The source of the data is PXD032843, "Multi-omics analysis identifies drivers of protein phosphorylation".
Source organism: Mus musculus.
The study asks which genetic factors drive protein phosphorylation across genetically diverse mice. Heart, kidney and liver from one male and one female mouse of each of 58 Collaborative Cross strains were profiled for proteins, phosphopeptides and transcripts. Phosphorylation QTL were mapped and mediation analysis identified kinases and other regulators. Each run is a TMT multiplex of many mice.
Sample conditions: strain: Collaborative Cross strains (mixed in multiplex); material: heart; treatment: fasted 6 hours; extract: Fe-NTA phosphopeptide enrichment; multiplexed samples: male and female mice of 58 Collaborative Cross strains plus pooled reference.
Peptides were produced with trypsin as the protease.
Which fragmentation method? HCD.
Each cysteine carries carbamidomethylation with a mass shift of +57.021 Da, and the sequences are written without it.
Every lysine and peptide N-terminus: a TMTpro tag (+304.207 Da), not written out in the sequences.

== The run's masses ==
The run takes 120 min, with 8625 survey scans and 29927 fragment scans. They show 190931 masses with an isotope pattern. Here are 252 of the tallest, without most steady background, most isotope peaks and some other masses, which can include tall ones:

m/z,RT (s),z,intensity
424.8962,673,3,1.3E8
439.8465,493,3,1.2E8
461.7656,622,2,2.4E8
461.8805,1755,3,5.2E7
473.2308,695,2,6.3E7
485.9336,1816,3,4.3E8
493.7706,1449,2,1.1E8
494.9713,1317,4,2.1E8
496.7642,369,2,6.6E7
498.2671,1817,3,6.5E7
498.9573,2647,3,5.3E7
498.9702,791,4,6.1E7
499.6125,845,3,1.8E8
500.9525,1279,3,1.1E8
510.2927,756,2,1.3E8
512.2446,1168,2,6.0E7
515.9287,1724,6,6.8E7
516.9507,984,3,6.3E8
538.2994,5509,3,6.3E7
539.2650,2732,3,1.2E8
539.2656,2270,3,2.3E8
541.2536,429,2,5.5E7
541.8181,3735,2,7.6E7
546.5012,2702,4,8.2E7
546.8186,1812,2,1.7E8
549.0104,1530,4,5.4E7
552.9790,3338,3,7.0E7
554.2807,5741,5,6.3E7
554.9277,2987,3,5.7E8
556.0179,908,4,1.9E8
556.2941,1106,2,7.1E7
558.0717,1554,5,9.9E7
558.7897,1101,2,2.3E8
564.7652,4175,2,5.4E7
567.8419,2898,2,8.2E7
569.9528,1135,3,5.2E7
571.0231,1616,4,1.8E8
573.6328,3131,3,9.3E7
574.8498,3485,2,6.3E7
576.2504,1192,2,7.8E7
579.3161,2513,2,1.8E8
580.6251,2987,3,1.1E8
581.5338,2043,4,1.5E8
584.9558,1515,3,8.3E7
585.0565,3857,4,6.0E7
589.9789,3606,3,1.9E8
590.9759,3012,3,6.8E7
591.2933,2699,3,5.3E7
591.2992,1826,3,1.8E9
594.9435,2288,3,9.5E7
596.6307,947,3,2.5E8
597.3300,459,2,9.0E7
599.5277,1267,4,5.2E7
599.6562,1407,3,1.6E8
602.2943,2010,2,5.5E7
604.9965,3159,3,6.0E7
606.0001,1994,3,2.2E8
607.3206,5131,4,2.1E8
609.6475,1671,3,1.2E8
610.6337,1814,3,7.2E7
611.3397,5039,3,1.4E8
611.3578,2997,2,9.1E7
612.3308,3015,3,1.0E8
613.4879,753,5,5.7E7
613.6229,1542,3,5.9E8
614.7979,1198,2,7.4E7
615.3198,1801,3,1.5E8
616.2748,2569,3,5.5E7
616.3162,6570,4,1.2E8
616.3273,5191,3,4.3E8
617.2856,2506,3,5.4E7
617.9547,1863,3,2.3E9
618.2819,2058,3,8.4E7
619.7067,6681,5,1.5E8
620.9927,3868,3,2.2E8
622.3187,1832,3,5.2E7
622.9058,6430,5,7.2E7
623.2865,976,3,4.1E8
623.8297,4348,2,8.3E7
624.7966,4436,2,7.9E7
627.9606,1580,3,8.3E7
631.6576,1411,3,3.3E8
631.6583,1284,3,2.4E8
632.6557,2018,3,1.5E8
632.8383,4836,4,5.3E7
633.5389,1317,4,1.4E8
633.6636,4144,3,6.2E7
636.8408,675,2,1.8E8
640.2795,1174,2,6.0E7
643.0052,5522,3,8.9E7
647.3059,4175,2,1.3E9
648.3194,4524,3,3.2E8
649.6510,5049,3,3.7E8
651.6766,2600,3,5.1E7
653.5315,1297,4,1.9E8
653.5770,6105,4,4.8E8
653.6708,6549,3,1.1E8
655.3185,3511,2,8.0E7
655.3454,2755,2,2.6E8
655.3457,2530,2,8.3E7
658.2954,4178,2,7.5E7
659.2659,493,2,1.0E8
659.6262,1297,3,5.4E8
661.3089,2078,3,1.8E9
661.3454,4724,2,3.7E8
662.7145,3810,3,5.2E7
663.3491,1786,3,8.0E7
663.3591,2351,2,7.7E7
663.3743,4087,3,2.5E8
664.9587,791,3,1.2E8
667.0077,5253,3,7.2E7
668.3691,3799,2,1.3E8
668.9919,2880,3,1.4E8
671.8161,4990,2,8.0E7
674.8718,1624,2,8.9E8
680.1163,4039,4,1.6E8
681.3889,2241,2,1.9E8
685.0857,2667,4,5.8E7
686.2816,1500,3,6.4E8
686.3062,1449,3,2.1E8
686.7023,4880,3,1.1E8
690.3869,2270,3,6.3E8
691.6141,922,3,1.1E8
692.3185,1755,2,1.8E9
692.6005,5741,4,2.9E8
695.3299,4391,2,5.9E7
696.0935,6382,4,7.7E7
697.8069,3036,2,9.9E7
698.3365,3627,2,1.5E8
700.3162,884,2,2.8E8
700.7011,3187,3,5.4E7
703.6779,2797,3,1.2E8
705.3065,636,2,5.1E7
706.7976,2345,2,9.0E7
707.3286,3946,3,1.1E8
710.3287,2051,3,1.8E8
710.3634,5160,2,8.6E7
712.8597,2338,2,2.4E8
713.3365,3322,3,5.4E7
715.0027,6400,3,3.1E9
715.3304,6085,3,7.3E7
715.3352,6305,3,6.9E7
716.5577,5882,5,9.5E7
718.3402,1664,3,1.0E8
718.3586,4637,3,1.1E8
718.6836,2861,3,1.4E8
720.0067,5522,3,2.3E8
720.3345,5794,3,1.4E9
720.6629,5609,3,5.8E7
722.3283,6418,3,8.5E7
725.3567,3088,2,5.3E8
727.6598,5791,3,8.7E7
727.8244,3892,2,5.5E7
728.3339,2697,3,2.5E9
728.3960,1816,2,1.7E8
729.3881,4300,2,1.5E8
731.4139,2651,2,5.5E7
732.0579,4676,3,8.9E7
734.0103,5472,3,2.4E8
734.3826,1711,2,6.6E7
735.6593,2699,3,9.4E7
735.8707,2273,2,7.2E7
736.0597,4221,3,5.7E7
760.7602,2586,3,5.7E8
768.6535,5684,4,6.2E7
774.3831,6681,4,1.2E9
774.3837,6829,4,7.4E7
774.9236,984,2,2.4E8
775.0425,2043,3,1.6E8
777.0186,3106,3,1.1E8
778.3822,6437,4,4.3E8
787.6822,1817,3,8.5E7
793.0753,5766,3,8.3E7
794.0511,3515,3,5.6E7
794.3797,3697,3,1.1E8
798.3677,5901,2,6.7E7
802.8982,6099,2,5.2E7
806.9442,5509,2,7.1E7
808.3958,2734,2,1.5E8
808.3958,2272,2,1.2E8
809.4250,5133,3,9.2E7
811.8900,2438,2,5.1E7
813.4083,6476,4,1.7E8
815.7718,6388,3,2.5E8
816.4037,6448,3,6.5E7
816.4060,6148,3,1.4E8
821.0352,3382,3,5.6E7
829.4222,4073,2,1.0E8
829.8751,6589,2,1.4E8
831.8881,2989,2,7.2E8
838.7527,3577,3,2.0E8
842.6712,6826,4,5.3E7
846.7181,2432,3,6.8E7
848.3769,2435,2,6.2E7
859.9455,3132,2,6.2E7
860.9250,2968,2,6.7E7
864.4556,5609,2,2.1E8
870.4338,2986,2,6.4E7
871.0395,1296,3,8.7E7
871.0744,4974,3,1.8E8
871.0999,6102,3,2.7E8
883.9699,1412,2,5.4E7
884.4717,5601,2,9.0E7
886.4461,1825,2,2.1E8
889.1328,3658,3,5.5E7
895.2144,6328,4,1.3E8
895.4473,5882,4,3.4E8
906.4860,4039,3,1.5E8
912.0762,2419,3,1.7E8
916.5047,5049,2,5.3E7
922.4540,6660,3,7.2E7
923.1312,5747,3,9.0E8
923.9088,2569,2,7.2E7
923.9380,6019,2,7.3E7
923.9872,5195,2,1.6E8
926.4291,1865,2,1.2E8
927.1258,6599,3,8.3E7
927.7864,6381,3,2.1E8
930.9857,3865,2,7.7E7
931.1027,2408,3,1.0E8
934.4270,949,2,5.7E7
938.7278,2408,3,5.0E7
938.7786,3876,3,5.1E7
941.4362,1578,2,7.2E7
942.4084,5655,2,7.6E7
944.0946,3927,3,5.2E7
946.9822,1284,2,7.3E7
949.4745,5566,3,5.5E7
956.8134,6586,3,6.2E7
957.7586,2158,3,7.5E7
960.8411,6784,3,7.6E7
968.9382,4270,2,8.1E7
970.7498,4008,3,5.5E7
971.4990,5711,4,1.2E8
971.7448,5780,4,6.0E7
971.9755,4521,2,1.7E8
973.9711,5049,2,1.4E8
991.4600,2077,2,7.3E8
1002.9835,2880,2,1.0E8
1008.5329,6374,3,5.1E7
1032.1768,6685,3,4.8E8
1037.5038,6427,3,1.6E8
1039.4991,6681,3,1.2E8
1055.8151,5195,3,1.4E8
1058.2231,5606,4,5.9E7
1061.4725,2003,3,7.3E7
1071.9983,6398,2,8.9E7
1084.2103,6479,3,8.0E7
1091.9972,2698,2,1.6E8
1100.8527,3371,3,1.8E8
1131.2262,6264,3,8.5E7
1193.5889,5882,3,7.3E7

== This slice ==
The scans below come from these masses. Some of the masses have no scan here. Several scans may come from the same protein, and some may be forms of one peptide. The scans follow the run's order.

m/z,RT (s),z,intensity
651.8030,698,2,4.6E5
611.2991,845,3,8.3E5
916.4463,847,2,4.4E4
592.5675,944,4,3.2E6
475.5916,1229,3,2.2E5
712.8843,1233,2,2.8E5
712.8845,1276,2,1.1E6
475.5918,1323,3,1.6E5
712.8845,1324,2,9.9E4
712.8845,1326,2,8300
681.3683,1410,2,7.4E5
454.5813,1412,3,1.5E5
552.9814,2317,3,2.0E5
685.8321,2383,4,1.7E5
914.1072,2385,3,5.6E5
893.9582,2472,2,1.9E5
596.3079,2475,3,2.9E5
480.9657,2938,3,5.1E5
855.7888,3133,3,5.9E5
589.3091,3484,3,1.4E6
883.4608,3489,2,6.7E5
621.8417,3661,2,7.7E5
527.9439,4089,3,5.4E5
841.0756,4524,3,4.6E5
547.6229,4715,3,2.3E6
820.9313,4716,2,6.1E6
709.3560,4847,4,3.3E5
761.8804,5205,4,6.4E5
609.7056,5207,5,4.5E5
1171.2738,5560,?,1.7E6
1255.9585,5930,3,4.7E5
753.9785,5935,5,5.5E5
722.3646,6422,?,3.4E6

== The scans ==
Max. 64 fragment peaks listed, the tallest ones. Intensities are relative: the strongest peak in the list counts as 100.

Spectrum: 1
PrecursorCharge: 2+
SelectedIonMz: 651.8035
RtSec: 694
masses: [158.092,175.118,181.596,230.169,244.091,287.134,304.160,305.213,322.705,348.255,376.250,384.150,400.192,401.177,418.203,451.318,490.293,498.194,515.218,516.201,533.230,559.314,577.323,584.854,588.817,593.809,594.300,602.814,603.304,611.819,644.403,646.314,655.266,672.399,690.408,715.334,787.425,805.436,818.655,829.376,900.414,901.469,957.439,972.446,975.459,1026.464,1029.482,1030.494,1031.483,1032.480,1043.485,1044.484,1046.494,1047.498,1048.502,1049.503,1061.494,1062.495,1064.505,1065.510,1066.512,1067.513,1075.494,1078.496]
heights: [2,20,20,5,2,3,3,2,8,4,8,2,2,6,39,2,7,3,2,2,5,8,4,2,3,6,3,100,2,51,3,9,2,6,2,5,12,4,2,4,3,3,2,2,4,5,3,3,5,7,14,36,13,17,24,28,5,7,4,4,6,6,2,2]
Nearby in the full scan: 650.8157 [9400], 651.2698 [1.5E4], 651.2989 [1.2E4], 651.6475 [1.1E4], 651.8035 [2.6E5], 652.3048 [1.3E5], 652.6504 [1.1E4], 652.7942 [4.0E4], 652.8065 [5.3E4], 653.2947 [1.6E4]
Fragment matches: [(158.09, "y1-NH3"), (175.12, "y1"), (244.09, "int. NE"), (287.13, "y2-NH3"), (304.16, "y2"), (305.21, "intact tag"), (348.26, "a1"), (376.25, "b1"), (400.19, "y3-H2O"), (401.18, "y3-NH3"), (418.20, "y3"), (490.29, "b2"), (515.22, "y4-H2O"), (516.20, "y4-NH3"), (533.23, "y4"), (559.31, "b3-H3PO4"), (602.81, "precursor-H3PO4++"), (646.31, "y5"), (672.40, "b4-H3PO4"), (715.33, "y6-H3PO4"), (787.43, "b5-H3PO4"), (829.38, "y7-H3PO4"), (901.47, "b6-H3PO4")]
Suggested sequence: ANS[+79.9663]LDNER (99%)

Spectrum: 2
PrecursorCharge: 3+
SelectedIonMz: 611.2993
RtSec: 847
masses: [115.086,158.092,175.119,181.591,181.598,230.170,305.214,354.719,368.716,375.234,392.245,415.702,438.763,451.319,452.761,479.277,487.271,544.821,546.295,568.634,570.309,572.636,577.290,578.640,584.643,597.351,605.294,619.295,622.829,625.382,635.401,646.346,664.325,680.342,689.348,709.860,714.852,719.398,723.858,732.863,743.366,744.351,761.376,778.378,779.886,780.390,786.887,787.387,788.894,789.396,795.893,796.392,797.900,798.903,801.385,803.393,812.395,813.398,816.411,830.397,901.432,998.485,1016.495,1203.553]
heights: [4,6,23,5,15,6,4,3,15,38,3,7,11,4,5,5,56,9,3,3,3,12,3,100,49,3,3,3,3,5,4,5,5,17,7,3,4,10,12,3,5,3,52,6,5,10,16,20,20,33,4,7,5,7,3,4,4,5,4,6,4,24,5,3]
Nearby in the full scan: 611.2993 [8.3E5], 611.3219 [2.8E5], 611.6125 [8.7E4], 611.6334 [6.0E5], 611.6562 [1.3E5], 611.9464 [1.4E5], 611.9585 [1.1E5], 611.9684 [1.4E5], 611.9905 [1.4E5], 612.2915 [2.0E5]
Fragment matches: [(158.09, "y1-NH3"), (175.12, "y1"), (305.21, "intact tag"), (368.72, "b4++"), (375.23, "y3"), (392.25, "b1"), (415.70, "y8-H3PO4++"), (452.76, "b6++"), (479.28, "b2"), (487.27, "b7-H3PO4++"), (577.29, "y5"), (578.64, "precursor-H3PO4+++"), (605.29, "precursor-H2O+++"), (619.30, "b9-H2O++"), (622.83, "b10-H3PO4++"), (664.33, "y6"), (680.34, "b11-H3PO4++"), (719.40, "b4-NH3"), (723.86, "b12-H3PO4++"), (743.37, "y7-H2O"), (744.35, "y7-NH3"), (761.38, "y7"), (830.40, "y8-H3PO4"), (901.43, "y9-H3PO4"), (998.49, "y10-H3PO4")]
Suggested sequence: SSTRPAS[+79.9663]PSSDSLR (99%)

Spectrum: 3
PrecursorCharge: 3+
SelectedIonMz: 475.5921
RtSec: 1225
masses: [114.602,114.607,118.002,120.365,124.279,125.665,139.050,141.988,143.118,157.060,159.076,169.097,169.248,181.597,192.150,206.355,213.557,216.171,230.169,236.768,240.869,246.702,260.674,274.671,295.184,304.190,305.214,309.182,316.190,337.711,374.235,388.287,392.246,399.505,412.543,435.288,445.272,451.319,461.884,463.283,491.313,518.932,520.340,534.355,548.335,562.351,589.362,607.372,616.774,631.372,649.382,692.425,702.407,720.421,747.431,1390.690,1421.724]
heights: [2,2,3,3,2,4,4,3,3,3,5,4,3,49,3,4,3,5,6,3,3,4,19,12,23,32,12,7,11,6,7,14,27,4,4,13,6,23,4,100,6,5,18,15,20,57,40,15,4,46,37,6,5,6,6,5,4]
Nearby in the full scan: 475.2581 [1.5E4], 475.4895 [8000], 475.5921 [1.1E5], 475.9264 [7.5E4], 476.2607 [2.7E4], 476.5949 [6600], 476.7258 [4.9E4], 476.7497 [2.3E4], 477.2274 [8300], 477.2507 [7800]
Fragment matches: [(159.08, "int. SA"), (260.67, "y2-H3PO4++"), (304.19, "y3-H3PO4++"), (305.21, "intact tag"), (392.25, "b1"), (435.29, "a2"), (445.27, "b2-H2O"), (451.32, "y1"), (463.28, "b2"), (520.34, "y2-H3PO4"), (534.36, "a3"), (562.35, "b3"), (607.37, "y3-H3PO4"), (631.37, "b4-H2O"), (649.38, "b4"), (692.43, "a5"), (702.41, "b5-H2O"), (720.42, "b5")]
Suggested sequence: SAVSASS[+79.9663]K (99%)

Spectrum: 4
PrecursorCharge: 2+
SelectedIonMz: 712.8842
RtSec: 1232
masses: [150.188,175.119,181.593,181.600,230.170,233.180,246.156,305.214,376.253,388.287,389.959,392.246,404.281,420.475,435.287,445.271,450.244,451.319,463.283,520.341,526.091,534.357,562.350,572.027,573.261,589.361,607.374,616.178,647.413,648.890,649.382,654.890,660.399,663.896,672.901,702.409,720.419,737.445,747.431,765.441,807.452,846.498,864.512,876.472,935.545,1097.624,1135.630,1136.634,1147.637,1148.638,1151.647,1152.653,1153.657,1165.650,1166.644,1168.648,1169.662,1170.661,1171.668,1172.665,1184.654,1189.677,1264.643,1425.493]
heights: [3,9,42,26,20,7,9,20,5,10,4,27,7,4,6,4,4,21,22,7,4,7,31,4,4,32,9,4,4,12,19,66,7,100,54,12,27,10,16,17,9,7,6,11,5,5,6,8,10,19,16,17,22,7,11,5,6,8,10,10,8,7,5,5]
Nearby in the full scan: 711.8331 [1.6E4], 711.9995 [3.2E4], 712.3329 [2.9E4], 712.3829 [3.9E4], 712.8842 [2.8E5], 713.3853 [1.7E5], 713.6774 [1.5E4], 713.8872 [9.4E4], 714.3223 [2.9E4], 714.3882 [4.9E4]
The same neutral mass as scan 3, in a different charge state and at about the same time. Recurring here: scan 3's b1, b2, b3, b4, b5 and y1.
Fragment matches: [(305.21, "intact tag"), (392.25, "b1"), (435.29, "a2"), (445.27, "b2-H2O"), (451.32, "y1"), (463.28, "b2"), (520.34, "y2-H3PO4"), (534.36, "a3"), (562.35, "b3"), (607.37, "y3-H3PO4"), (649.38, "b4"), (663.90, "precursor-H3PO4++"), (702.41, "b5-H2O"), (720.42, "b5"), (765.44, "y5-H3PO4"), (807.45, "b6"), (864.51, "y6-H3PO4"), (876.47, "b7-H3PO4"), (935.55, "y7-H3PO4")]
Suggested sequence: SAVSASS[+79.9663]K (99%)

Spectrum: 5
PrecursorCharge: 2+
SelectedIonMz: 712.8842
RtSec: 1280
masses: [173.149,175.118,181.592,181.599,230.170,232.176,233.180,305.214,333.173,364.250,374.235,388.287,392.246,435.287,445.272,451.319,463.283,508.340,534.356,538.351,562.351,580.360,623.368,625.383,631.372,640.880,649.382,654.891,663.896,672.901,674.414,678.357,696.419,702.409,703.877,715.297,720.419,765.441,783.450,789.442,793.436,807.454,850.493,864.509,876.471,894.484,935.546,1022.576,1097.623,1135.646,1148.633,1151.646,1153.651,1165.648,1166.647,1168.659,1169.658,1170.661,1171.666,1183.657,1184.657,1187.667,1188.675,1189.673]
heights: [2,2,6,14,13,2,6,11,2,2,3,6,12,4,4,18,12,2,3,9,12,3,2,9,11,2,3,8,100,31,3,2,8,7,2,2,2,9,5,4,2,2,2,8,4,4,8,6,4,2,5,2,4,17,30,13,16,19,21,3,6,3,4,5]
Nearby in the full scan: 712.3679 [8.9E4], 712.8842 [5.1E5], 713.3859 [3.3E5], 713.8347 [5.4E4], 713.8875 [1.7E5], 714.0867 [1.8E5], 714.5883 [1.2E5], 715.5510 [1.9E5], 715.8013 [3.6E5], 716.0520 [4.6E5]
Same precursor as scan 4. A modification may sit on another residue here, which would move the fragments between the two sites. The peaks in common include that scan's b1, b2, b3 and y1.
Fragment matches: [(305.21, "intact tag"), (364.25, "a1"), (392.25, "b1"), (435.29, "a2"), (445.27, "b2-H2O"), (451.32, "y1"), (463.28, "b2"), (534.36, "a3"), (538.35, "y2"), (562.35, "b3"), (625.38, "y3"), (631.37, "b4-H3PO4"), (663.90, "precursor-H3PO4++"), (696.42, "y4"), (702.41, "b5-H3PO4"), (703.88, "precursor-H2O++"), (765.44, "y5-H3PO4"), (789.44, "b6-H3PO4"), (864.51, "y6-H3PO4"), (876.47, "b7-H3PO4"), (935.55, "y7-H3PO4")]
Suggested sequence: SAVS[+79.9663]ASSK (95%)

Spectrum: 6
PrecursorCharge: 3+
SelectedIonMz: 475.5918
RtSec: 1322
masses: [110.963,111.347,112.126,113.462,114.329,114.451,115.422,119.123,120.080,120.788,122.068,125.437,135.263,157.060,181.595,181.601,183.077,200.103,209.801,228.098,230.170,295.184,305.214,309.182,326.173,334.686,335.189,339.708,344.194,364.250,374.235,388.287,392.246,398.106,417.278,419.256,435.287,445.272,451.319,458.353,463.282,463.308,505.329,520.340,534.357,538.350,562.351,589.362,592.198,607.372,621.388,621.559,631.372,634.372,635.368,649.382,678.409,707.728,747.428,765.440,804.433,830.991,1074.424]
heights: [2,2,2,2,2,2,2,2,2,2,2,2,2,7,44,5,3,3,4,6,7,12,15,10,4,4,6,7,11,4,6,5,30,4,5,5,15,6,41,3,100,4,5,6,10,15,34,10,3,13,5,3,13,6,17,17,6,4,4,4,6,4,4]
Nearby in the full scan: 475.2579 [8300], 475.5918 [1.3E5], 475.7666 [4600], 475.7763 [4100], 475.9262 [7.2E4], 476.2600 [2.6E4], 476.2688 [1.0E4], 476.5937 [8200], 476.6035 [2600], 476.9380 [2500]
The same neutral mass as scan 4, in a different charge state. A modification may sit on another residue here, which would move the fragments between the two sites. Shared peaks include that scan's b1, b2, b3, b4 and y1.
Fragment matches: [(305.21, "intact tag"), (339.71, "y4-H3PO4++"), (364.25, "a1"), (392.25, "b1"), (435.29, "a2"), (445.27, "b2-H2O"), (451.32, "y1"), (463.28, "b2"), (520.34, "y2-H2O"), (534.36, "a3"), (538.35, "y2"), (562.35, "b3"), (607.37, "y3-H3PO4"), (621.39, "a4"), (631.37, "b4-H2O"), (649.38, "b4"), (678.41, "y4-H3PO4"), (765.44, "y5-H3PO4")]
Suggested sequence: SAVSAS[+79.9663]SK (95%)

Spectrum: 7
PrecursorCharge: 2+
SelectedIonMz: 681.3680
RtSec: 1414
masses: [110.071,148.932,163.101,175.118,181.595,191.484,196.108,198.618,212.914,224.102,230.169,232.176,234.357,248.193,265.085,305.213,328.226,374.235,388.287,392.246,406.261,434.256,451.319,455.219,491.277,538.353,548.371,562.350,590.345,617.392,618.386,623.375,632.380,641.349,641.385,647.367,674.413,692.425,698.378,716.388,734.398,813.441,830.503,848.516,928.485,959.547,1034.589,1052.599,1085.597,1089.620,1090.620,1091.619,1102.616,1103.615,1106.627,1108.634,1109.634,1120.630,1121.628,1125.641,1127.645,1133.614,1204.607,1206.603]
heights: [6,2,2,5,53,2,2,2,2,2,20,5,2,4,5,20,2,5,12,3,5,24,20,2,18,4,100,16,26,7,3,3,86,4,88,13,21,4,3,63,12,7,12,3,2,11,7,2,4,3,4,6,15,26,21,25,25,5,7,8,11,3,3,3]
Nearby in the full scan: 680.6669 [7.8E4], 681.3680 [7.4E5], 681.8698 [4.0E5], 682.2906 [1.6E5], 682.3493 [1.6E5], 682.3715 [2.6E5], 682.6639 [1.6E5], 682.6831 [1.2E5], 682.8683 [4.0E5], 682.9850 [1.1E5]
Fragment matches: [(305.21, "intact tag"), (406.26, "a1"), (434.26, "b1"), (451.32, "y1"), (491.28, "b2"), (548.37, "y2"), (562.35, "a3"), (590.35, "b3"), (617.39, "y3-H3PO4"), (632.38, "precursor-H3PO4++"), (647.37, "b4"), (674.41, "y4-H3PO4"), (716.39, "b5-H3PO4"), (813.44, "b6-H3PO4"), (830.50, "y6-H3PO4"), (928.49, "y6")]
Suggested sequence: EGVGS[+79.9663]PK (99%)

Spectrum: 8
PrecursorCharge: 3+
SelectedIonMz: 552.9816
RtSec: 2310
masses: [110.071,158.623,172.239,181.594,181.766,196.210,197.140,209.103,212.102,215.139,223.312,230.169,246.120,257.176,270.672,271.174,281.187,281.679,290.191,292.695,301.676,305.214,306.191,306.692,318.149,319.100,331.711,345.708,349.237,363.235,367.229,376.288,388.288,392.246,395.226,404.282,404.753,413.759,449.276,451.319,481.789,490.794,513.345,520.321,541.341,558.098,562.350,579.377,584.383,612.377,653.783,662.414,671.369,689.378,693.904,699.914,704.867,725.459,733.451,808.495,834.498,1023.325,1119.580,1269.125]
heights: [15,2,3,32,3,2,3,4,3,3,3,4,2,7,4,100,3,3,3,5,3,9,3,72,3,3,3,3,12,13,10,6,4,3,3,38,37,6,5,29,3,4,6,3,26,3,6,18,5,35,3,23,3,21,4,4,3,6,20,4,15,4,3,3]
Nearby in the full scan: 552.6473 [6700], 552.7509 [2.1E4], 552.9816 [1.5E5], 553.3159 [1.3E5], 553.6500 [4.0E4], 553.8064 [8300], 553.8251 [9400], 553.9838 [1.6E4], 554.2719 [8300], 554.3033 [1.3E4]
Fragment matches: [(110.07, "imm H"), (209.10, "int. HA"), (215.14, "int. IT"), (271.17, "b2++"), (281.68, "y2-NH3++"), (290.19, "y2++"), (305.21, "intact tag"), (306.69, "b3++"), (331.71, "y3-H3PO4++"), (363.24, "b4++"), (367.23, "y4-H3PO4++"), (376.29, "a1"), (404.28, "b1"), (404.75, "b5-H2O++"), (413.76, "b5++"), (449.28, "b6++"), (451.32, "y1"), (490.79, "b7-H3PO4++"), (513.35, "a2"), (520.32, "precursor-H3PO4+++"), (541.34, "b2"), (562.35, "y2-NH3"), (579.38, "y2"), (584.38, "a3"), (612.38, "b3"), (662.41, "y3-H3PO4"), (725.46, "b4"), (733.45, "y4-H3PO4"), (808.50, "b5-H2O"), (834.50, "y5-H3PO4")]
Suggested sequence: VHAITAT[+79.9663]QK (99%)

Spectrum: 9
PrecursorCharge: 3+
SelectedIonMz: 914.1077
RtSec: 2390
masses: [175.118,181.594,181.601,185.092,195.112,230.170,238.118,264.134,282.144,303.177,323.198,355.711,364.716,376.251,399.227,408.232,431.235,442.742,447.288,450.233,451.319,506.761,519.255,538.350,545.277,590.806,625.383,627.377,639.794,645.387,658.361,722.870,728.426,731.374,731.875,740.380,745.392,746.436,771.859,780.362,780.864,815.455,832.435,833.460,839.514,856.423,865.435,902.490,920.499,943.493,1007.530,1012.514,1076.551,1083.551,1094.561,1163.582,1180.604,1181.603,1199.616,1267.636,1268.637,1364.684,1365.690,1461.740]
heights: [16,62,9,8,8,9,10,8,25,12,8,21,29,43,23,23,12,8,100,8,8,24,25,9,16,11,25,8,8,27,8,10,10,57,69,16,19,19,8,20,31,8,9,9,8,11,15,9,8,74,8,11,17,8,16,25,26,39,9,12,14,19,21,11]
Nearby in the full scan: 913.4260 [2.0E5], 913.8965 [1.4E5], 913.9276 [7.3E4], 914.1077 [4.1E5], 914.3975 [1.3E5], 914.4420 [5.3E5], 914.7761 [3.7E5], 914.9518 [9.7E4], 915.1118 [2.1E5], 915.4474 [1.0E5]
Fragment matches: [(175.12, "y1"), (185.09, "int. SP"), (195.11, "int. PP"), (264.13, "int. SPP-H2O"), (282.14, "int. SPP"), (303.18, "y3"), (376.25, "b1"), (431.24, "y4"), (447.29, "b2"), (450.23, "int. PPSPA"), (506.76, "y10-H3PO4++"), (545.28, "y5"), (590.81, "y12-H3PO4++"), (627.38, "b4-H2O"), (639.79, "y12++"), (645.39, "b4"), (658.36, "y6"), (728.43, "b5-H2O"), (731.37, "y15-H3PO4++"), (731.88, "y15-H3PO4++ 13C"), (745.39, "y7"), (746.44, "b5"), (780.36, "y15++"), (780.86, "y15++ 13C"), (815.46, "b6-H2O"), (833.46, "b6"), (902.49, "b7-H2O"), (920.50, "b7"), (943.49, "y9"), (1007.53, "b8"), (1012.51, "y10-H3PO4"), (1076.55, "b9-H2O"), (1083.55, "y11-H3PO4"), (1094.56, "b9"), (1163.58, "b10-H2O"), (1180.60, "y12-H3PO4"), (1181.60, "b10"), (1267.64, "y13-H3PO4"), (1268.64, "y13-H3PO4 13C"), (1364.68, "y14-H3PO4"), (1365.69, "y14-H3PO4 13C"), (1461.74, "y15-H3PO4")]
Suggested sequence: AAPTTSSSSSPPSPAS[+79.9663]PTSLNQGAR (99%)

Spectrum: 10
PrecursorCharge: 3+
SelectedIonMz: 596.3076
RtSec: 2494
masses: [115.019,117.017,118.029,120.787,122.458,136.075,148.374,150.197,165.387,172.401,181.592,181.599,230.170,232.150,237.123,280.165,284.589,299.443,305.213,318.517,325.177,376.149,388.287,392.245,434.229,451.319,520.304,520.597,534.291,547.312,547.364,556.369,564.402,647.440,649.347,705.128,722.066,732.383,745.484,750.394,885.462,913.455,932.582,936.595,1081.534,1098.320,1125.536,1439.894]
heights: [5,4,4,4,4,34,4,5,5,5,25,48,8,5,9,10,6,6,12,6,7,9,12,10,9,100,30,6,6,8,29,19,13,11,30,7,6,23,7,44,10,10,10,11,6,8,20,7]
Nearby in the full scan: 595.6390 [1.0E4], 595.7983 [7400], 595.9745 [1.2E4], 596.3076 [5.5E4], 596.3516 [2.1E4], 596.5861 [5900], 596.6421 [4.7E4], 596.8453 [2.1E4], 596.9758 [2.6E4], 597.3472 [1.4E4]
Fragment matches: [(136.08, "imm Y"), (305.21, "intact tag"), (392.25, "b1"), (451.32, "y1"), (520.30, "b2"), (564.40, "y2"), (647.44, "y3-H3PO4"), (649.35, "b3"), (732.38, "b4-H2O"), (750.39, "b4"), (885.46, "a5"), (913.46, "b5"), (1125.54, "b7-H3PO4")]
Suggested sequence: SQETYET[+79.9663]LK (99%)

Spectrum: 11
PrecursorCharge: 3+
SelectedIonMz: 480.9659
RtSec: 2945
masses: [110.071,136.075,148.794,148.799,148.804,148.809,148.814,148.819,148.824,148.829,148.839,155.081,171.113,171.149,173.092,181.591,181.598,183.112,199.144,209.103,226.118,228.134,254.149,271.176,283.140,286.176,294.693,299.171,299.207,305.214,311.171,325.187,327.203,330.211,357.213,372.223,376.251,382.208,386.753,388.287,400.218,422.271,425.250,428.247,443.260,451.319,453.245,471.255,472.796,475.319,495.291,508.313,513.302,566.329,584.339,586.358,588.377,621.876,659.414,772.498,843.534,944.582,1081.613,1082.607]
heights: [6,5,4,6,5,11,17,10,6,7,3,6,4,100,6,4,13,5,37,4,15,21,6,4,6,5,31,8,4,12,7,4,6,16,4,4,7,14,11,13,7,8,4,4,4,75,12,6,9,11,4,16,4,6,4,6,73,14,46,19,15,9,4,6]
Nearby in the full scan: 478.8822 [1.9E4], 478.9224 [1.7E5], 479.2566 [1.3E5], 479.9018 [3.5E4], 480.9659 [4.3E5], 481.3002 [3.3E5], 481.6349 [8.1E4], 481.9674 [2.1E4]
Fragment matches: none
Suggested sequence: unassigned

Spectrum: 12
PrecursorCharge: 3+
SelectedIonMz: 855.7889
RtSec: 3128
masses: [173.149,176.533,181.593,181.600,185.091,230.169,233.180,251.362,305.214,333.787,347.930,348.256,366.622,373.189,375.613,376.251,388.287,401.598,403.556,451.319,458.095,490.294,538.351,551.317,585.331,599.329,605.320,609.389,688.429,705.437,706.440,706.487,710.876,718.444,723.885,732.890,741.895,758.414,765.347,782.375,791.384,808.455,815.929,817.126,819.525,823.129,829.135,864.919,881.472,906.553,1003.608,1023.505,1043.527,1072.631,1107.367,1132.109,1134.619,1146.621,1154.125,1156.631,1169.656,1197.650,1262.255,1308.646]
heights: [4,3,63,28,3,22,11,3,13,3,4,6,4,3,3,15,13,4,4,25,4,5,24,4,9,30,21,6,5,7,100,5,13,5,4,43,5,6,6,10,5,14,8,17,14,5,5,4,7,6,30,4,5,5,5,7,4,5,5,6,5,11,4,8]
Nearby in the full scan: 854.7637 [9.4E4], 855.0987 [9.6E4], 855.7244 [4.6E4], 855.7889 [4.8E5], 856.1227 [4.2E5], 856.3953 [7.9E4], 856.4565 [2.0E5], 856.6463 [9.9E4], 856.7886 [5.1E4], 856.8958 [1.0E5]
Fragment matches: [(185.09, "int. PS"), (305.21, "intact tag"), (348.26, "a1"), (376.25, "b1"), (451.32, "y1"), (490.29, "b3"), (538.35, "y2"), (599.33, "b6++"), (605.32, "b4"), (609.39, "y3"), (688.43, "y4-H2O"), (706.44, "y4"), (732.89, "b9-H3PO4++"), (765.35, "b5"), (819.53, "y5"), (823.13, "precursor-H3PO4+++"), (864.92, "b11-H2O++"), (881.47, "b12-H3PO4++"), (906.55, "y6"), (1003.61, "y7"), (1072.63, "y8-H3PO4"), (1169.66, "a6"), (1197.65, "b6")]
Suggested sequence: AGGDCKPTS[+79.9663]PSLPASK (95%)

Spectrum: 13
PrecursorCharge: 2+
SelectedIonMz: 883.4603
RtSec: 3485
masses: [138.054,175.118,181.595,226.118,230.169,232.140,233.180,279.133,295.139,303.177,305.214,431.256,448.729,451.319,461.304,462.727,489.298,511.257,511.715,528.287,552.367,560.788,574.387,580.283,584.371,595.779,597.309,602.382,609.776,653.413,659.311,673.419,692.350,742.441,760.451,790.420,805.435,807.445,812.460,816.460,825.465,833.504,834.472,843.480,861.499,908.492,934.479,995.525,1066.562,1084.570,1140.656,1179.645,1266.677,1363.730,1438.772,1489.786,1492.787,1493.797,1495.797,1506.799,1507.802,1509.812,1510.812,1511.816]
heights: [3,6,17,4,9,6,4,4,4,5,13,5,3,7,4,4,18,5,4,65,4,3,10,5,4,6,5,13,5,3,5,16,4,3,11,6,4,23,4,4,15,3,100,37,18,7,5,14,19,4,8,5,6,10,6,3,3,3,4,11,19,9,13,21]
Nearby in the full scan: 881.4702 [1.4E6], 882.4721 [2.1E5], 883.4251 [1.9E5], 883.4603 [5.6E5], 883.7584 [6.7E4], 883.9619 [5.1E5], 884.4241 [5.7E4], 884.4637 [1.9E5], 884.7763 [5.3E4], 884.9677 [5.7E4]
Fragment matches: [(175.12, "y1"), (226.12, "int. PQ"), (232.14, "y2"), (303.18, "y3"), (305.21, "intact tag"), (461.30, "a2"), (489.30, "b2"), (511.26, "y5-NH3"), (528.29, "y5"), (574.39, "a3"), (584.37, "b3-H2O"), (597.31, "y6-H3PO4"), (602.38, "b3"), (673.42, "b4"), (742.44, "b5-H2O"), (760.45, "b5"), (807.45, "y8-H3PO4"), (833.50, "a6"), (834.47, "precursor-H3PO4++"), (843.48, "b6-H2O"), (861.50, "b6"), (908.49, "y9-H3PO4"), (995.53, "y10-H3PO4"), (1066.56, "y11-H3PO4"), (1140.66, "b9-H3PO4"), (1179.65, "y12-H3PO4"), (1266.68, "y13-H3PO4")]
Suggested sequence: PSIASTPLS[+79.9663]PQAGR (99%)

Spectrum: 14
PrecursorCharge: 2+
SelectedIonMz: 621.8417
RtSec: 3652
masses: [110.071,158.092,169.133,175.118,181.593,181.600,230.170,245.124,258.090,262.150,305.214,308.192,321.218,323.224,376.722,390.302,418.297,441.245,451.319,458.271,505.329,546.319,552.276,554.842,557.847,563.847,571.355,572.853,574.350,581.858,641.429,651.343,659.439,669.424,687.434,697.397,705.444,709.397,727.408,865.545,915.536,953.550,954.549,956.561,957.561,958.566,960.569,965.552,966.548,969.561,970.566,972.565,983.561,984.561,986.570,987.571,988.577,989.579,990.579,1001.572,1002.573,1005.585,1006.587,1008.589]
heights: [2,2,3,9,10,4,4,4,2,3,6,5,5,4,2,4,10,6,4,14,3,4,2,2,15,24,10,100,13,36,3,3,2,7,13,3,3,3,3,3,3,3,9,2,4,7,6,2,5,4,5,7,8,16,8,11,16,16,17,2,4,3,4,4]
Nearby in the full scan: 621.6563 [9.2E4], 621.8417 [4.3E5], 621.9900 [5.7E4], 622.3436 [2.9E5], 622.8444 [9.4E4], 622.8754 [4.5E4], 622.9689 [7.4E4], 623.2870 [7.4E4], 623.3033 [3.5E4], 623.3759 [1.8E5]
Fragment matches: [(158.09, "y1-NH3"), (175.12, "y1"), (245.12, "y2-NH3"), (262.15, "y2"), (305.21, "intact tag"), (390.30, "a1"), (418.30, "b1"), (441.25, "y4-NH3"), (458.27, "y4"), (505.33, "b2"), (571.36, "y5"), (572.85, "precursor-H3PO4++"), (574.35, "b3-H3PO4"), (687.43, "b4-H3PO4"), (727.41, "y7-H3PO4")]
Suggested sequence: LSS[+79.9663]LPVSR (98%)

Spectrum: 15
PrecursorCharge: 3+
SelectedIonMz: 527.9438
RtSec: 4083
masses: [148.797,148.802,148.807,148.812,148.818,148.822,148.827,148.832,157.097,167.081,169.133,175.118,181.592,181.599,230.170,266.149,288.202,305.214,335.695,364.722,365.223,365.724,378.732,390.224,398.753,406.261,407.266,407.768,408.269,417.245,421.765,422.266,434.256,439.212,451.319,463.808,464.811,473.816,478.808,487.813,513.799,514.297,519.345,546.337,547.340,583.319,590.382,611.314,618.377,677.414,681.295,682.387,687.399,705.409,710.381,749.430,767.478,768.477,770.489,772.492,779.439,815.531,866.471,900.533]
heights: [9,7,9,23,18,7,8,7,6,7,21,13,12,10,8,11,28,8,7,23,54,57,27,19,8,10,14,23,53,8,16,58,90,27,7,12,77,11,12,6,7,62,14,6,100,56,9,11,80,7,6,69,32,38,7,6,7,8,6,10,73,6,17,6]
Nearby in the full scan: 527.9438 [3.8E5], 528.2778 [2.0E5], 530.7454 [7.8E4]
Fragment matches: [(175.12, "y1"), (288.20, "y2"), (305.21, "intact tag"), (390.22, "y7-H3PO4++"), (406.26, "a1"), (417.25, "y3"), (434.26, "b1"), (439.21, "y7++"), (514.30, "y4"), (519.35, "a2"), (547.34, "b2"), (583.32, "y5-H3PO4"), (590.38, "a3"), (618.38, "b3"), (677.41, "a4"), (681.30, "y5"), (682.39, "y6-H3PO4"), (687.40, "b4-H2O"), (705.41, "b4"), (779.44, "y7-H3PO4"), (866.47, "y8-H3PO4")]
Suggested sequence: ELASPVS[+79.9663]PELR (99%)

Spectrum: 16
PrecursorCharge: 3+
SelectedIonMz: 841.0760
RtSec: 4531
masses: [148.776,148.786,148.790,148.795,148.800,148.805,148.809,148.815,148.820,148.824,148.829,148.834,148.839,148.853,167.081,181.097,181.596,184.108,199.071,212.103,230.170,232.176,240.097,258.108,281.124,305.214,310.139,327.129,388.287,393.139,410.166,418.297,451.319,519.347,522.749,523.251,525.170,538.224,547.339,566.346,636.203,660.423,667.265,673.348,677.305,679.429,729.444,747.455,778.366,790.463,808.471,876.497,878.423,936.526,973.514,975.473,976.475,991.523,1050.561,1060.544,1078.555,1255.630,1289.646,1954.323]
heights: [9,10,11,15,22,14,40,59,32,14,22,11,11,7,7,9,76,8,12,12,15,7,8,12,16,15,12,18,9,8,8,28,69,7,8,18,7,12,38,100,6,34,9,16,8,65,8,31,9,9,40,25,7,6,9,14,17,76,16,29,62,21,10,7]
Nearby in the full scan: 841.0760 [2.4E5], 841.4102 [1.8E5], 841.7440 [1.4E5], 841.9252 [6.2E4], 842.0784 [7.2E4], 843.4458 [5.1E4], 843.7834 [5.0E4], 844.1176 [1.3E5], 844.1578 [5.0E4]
Fragment matches: [(184.11, "int. PN-CO"), (212.10, "int. PN"), (240.10, "int. EQ-H2O"), (258.11, "int. EQ"), (305.21, "intact tag"), (418.30, "b1"), (451.32, "y1"), (519.35, "a2"), (547.34, "b2"), (566.35, "y2"), (636.20, "int. PNS[+79.9663]EQ"), (660.42, "b3"), (673.35, "y9-H3PO4++"), (679.43, "y3"), (729.44, "b4-H2O"), (747.46, "b4"), (790.46, "y4-H2O"), (808.47, "y4"), (876.50, "b5"), (936.53, "y5"), (973.51, "b6-H2O"), (991.52, "b6"), (1050.56, "a7"), (1060.54, "b7-H2O"), (1078.56, "b7"), (1289.65, "b9")]
Suggested sequence: LELSEDSPNS[+79.9663]EQELDK (99%)

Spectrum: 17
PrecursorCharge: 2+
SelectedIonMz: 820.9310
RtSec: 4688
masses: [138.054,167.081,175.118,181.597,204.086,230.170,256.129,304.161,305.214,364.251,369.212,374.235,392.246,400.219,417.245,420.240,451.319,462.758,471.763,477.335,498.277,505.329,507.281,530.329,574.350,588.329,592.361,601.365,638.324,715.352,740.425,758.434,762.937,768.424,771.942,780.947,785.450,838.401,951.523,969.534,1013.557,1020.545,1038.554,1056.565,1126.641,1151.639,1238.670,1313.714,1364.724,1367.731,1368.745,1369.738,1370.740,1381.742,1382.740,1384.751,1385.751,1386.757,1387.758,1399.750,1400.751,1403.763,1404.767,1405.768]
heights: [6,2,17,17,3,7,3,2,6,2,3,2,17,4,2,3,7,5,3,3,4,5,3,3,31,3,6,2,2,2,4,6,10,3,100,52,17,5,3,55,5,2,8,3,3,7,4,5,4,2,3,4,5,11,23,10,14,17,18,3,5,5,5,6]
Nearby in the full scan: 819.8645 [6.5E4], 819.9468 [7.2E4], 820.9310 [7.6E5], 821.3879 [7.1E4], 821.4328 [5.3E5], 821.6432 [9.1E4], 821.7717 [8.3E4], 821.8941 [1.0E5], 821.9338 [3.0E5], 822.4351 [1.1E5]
Fragment matches: [(175.12, "y1"), (256.13, "int. PSA"), (304.16, "y2"), (305.21, "intact tag"), (364.25, "a1"), (369.21, "int. PSAI"), (392.25, "b1"), (400.22, "y3-NH3"), (417.25, "y3"), (477.34, "a2"), (505.33, "b2"), (530.33, "y4"), (574.35, "b3-H3PO4"), (601.37, "y5"), (758.43, "b5-H3PO4"), (768.42, "y7-NH3"), (771.94, "precursor-H3PO4++"), (785.45, "y7"), (838.40, "b5-H2O"), (951.52, "y9-H2O"), (969.53, "y9"), (1013.56, "b8-H3PO4"), (1038.55, "y10-H3PO4"), (1126.64, "b9-H3PO4"), (1151.64, "y11-H3PO4")]
Suggested sequence: SIS[+79.9663]PSPSAILER (95%)

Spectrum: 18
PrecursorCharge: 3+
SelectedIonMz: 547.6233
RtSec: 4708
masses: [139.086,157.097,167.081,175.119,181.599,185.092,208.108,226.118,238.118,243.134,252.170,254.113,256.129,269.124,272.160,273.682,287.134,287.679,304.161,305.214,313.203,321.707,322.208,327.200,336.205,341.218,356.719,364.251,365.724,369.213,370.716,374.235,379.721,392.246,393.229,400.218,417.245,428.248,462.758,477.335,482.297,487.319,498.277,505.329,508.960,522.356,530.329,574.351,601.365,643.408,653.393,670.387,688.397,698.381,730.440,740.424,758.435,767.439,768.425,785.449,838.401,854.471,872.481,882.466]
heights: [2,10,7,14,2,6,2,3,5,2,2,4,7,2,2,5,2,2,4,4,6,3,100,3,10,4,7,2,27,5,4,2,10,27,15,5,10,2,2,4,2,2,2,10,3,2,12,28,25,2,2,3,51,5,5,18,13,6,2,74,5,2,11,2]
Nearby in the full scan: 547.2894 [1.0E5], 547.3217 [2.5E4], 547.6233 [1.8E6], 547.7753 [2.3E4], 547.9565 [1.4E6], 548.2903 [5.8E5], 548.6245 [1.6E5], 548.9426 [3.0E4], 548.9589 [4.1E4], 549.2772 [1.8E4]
Same neutral mass as scan 17, at another charge and at about the same time. The peaks in common include scan 17's b1, b2, y1, y2, y3, y4, y5 and y7.
Fragment matches: [(157.10, "int. PS-CO"), (167.08, "int. PS-H2O"), (175.12, "y1"), (185.09, "int. PS"), (238.12, "int. PSA-H2O"), (243.13, "int. LE"), (256.13, "int. PSA"), (272.16, "int. SAI"), (287.13, "y2-NH3"), (304.16, "y2"), (305.21, "intact tag"), (364.25, "a1"), (369.21, "int. PSAI"), (392.25, "b1"), (393.23, "y7++"), (400.22, "y3-NH3"), (417.25, "y3"), (477.34, "a2"), (482.30, "int. PSAIL"), (487.32, "b2-H2O"), (505.33, "b2"), (530.33, "y4"), (574.35, "b3-H3PO4"), (601.37, "y5"), (670.39, "y6-H2O"), (688.40, "y6"), (758.44, "b5-H3PO4"), (767.44, "y7-H2O"), (768.43, "y7-NH3"), (785.45, "y7"), (838.40, "b5-H2O"), (854.47, "y8-H2O"), (872.48, "y8")]
Suggested sequence: SIS[+79.9663]PSPSAILER (99%)

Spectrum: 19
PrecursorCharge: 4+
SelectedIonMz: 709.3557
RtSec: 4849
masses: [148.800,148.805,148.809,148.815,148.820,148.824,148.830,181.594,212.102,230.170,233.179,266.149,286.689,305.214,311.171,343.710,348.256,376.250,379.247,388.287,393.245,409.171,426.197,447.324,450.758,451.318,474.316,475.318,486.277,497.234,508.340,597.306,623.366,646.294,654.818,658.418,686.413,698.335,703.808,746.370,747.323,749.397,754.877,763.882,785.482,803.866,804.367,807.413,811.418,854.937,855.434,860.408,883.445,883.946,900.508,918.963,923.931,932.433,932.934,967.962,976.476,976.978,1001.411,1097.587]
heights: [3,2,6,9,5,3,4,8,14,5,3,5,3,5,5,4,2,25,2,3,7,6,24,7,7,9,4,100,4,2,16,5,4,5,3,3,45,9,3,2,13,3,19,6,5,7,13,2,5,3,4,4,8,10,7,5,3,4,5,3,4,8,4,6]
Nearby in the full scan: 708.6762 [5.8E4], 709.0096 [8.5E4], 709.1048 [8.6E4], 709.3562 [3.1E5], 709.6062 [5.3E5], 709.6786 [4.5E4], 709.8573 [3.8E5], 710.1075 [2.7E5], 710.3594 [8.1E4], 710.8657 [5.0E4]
Fragment matches: [(212.10, "int. PN"), (305.21, "intact tag"), (311.17, "int. VPN"), (348.26, "a1"), (376.25, "b1"), (426.20, "int. PNVD"), (447.32, "a2"), (451.32, "y1"), (475.32, "b2"), (497.23, "int. PNVDA"), (508.34, "y2"), (597.31, "y8-H3PO4++"), (623.37, "y3"), (646.29, "y8++"), (654.82, "y9-H3PO4++"), (658.42, "a4"), (686.41, "b4"), (698.34, "y10-H3PO4++"), (703.81, "y9++"), (747.32, "y10++"), (754.88, "y11-H3PO4++"), (785.48, "b5"), (803.87, "y11++"), (804.37, "y11++ 13C"), (807.41, "y5-H3PO4"), (811.42, "y12-H3PO4++"), (854.94, "y13-H3PO4++"), (855.43, "y13-H3PO4++ 13C"), (860.41, "y12++"), (883.45, "y14-H3PO4++"), (883.95, "y14-H3PO4++ 13C"), (900.51, "b6"), (918.96, "y15-H3PO4++"), (932.43, "y14++"), (932.93, "y14++ 13C"), (976.48, "y16-H3PO4++"), (976.98, "y16-H3PO4++ 13C"), (1097.59, "b9-H2O")]
Suggested sequence: AVPNVDAGSIISDTERS[+79.9663]DDGK (80%) / AVPNVDAGSIISDT[+79.9663]ERSDDGK (20%)

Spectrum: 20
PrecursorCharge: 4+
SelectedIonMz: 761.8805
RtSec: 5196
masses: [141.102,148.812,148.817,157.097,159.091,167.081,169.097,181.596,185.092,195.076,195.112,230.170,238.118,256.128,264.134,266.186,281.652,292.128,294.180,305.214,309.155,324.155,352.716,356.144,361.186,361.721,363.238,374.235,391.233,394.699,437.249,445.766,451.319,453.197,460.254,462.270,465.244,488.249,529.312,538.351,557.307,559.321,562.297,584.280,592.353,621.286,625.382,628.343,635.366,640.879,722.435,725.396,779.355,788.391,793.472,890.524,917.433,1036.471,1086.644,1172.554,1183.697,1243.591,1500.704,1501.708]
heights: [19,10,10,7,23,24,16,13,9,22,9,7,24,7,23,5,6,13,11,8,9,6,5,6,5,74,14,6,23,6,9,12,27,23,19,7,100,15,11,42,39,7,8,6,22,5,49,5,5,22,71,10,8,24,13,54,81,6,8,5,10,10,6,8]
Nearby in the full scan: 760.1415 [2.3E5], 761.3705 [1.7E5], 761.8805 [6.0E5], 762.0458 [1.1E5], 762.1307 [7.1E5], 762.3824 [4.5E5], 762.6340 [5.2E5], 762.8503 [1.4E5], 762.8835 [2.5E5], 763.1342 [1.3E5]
Fragment matches: [(141.10, "int. PA-CO"), (157.10, "int. PS-CO"), (159.09, "imm W"), (167.08, "int. PS-H2O"), (169.10, "int. PA"), (185.09, "int. PS"), (195.11, "int. PP"), (238.12, "int. PAS-H2O"), (256.13, "int. PAS"), (294.18, "int. PPV"), (305.21, "intact tag"), (324.16, "int. PPE"), (352.72, "y4-H2O++"), (356.14, "int. PEE"), (361.72, "y4++"), (391.23, "int. PPPV"), (437.25, "a1"), (445.77, "y6++"), (451.32, "y1"), (453.20, "int. PPEE"), (462.27, "int. PPVPA"), (465.24, "b1"), (538.35, "y2"), (559.32, "int. PPPVPA"), (562.30, "b2"), (584.28, "int. PASAWA"), (592.35, "y9++"), (621.29, "int. PPEEPA"), (625.38, "y3"), (640.88, "y10++"), (722.44, "y4"), (788.39, "b4"), (793.47, "y5"), (890.52, "y6"), (917.43, "b5"), (1086.64, "y8"), (1172.55, "b8"), (1183.70, "y9"), (1243.59, "b9"), (1500.70, "b11"), (1501.71, "b11 13C")]
Suggested sequence: CPPEEPASAWAPS[+79.9663]PPPVPAPSSK (99%)

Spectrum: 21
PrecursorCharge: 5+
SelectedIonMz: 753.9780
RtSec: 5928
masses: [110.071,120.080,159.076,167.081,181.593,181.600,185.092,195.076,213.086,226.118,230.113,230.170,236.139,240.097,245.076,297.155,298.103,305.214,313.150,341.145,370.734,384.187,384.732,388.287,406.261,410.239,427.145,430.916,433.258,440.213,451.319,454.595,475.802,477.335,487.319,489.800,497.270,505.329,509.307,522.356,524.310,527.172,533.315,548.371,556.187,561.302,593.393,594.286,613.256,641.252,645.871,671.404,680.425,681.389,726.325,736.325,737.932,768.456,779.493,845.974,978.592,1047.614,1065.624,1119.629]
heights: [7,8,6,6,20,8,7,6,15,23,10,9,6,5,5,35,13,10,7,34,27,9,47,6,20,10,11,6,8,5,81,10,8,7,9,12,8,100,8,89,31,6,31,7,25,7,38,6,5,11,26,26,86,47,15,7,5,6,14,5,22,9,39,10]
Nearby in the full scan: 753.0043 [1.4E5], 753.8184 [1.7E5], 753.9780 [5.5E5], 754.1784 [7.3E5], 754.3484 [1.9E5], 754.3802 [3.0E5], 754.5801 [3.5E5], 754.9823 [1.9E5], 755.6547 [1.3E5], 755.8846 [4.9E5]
Fragment matches: [(159.08, "int. SA"), (167.08, "int. SP-H2O"), (185.09, "int. SP"), (213.09, "int. PD"), (226.12, "int. PQ"), (230.11, "int. SAA"), (245.08, "int. DE"), (297.16, "int. PQA"), (305.21, "intact tag"), (313.15, "int. SPQ"), (341.15, "int. PDQ"), (384.19, "int. SPQA"), (406.26, "b1"), (410.24, "int. PQAL"), (440.21, "int. PDQV"), (451.32, "y1"), (477.34, "a2"), (487.32, "b2-H2O"), (505.33, "b2"), (509.31, "int. PQALV"), (522.36, "y2"), (593.39, "y3"), (671.40, "b4-H3PO4"), (680.43, "y4"), (768.46, "b5-H3PO4"), (779.49, "y5"), (978.59, "b7-H3PO4"), (1065.62, "b8-H3PO4"), (1119.63, "y8")]
Suggested sequence: TVPS[+79.9663]PPISPQALVEGENDEQSSPDQVSAAK (90%)

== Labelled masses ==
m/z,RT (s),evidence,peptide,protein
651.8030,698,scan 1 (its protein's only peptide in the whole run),ANS[+79.9663]LDNER,Pacs2 (rests on one peptide)
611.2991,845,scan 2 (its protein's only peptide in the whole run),SSTRPAS[+79.9663]PSSDSLR,Mical3 (rests on one peptide)
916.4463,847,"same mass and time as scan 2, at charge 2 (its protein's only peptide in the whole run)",SSTRPAS[+79.9663]PSSDSLR,Mical3 (rests on one peptide)
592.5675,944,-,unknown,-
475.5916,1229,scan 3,SAVSASS[+79.9663]K,Uqcrb
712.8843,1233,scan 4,SAVSASS[+79.9663]K,Uqcrb
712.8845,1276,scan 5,SAVS[+79.9663]ASSK,Uqcrb
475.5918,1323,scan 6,SAVSAS[+79.9663]SK,Uqcrb
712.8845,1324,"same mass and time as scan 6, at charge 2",SAVSAS[+79.9663]SK,Uqcrb
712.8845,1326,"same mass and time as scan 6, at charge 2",SAVSAS[+79.9663]SK,Uqcrb
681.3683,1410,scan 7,EGVGS[+79.9663]PK,Ubr4
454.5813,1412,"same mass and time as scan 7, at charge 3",EGVGS[+79.9663]PK,Ubr4
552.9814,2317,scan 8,VHAITAT[+79.9663]QK,Gapdh
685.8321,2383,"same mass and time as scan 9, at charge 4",AAPTTSSSSSPPSPAS[+79.9663]PTSLNQGAR,Skt
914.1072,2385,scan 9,AAPTTSSSSSPPSPAS[+79.9663]PTSLNQGAR,Skt
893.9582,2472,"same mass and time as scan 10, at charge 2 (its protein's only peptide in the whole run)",SQETYET[+79.9663]LK,Fcer1g (rests on one peptide)
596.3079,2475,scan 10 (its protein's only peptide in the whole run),SQETYET[+79.9663]LK,Fcer1g (rests on one peptide)
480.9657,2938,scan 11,unknown,-
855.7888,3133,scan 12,AGGDCKPTS[+79.9663]PSLPASK,Skt
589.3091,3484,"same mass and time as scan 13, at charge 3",PSIASTPLS[+79.9663]PQAGR,Skt
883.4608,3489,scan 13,PSIASTPLS[+79.9663]PQAGR,Skt
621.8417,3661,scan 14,LSS[+79.9663]LPVSR,Skt
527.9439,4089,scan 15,ELASPVS[+79.9663]PELR,Ubr4
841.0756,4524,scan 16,LELSEDSPNS[+79.9663]EQELDK,Skt
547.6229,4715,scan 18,SIS[+79.9663]PSPSAILER,Skt
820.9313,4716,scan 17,SIS[+79.9663]PSPSAILER,Skt
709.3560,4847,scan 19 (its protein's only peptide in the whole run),AVPNVDAGSIISDTERS[+79.9663]DDGK (site uncertain),Nbea (rests on one peptide)
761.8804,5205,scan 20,CPPEEPASAWAPS[+79.9663]PPPVPAPSSK,Skt
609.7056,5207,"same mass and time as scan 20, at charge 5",CPPEEPASAWAPS[+79.9663]PPPVPAPSSK,Skt
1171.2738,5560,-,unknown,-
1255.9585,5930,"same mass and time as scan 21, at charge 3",TVPS[+79.9663]PPISPQALVEGENDEQSSPDQVSAAK,Ubr4
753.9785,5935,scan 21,TVPS[+79.9663]PPISPQALVEGENDEQSSPDQVSAAK,Ubr4
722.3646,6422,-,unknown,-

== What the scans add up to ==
- Scans 7, 15 and 21: 3 peptides of E3 ubiquitin-protein ligase UBR4 (Ubr4, A2AN08). These scans cover residues 175-185, 205-234 and 453-459 of its 5180 residues.
- Scans 9, 12, 13, 14, 16, 17, 18 and 20: 7 peptides of Sickle tail protein (Skt, A2AQ25). These scans cover residues 351-370, 1029-1044, 1101-1123, 1788-1803, 1835-1848 and 1890-1914 of its 1946 residues.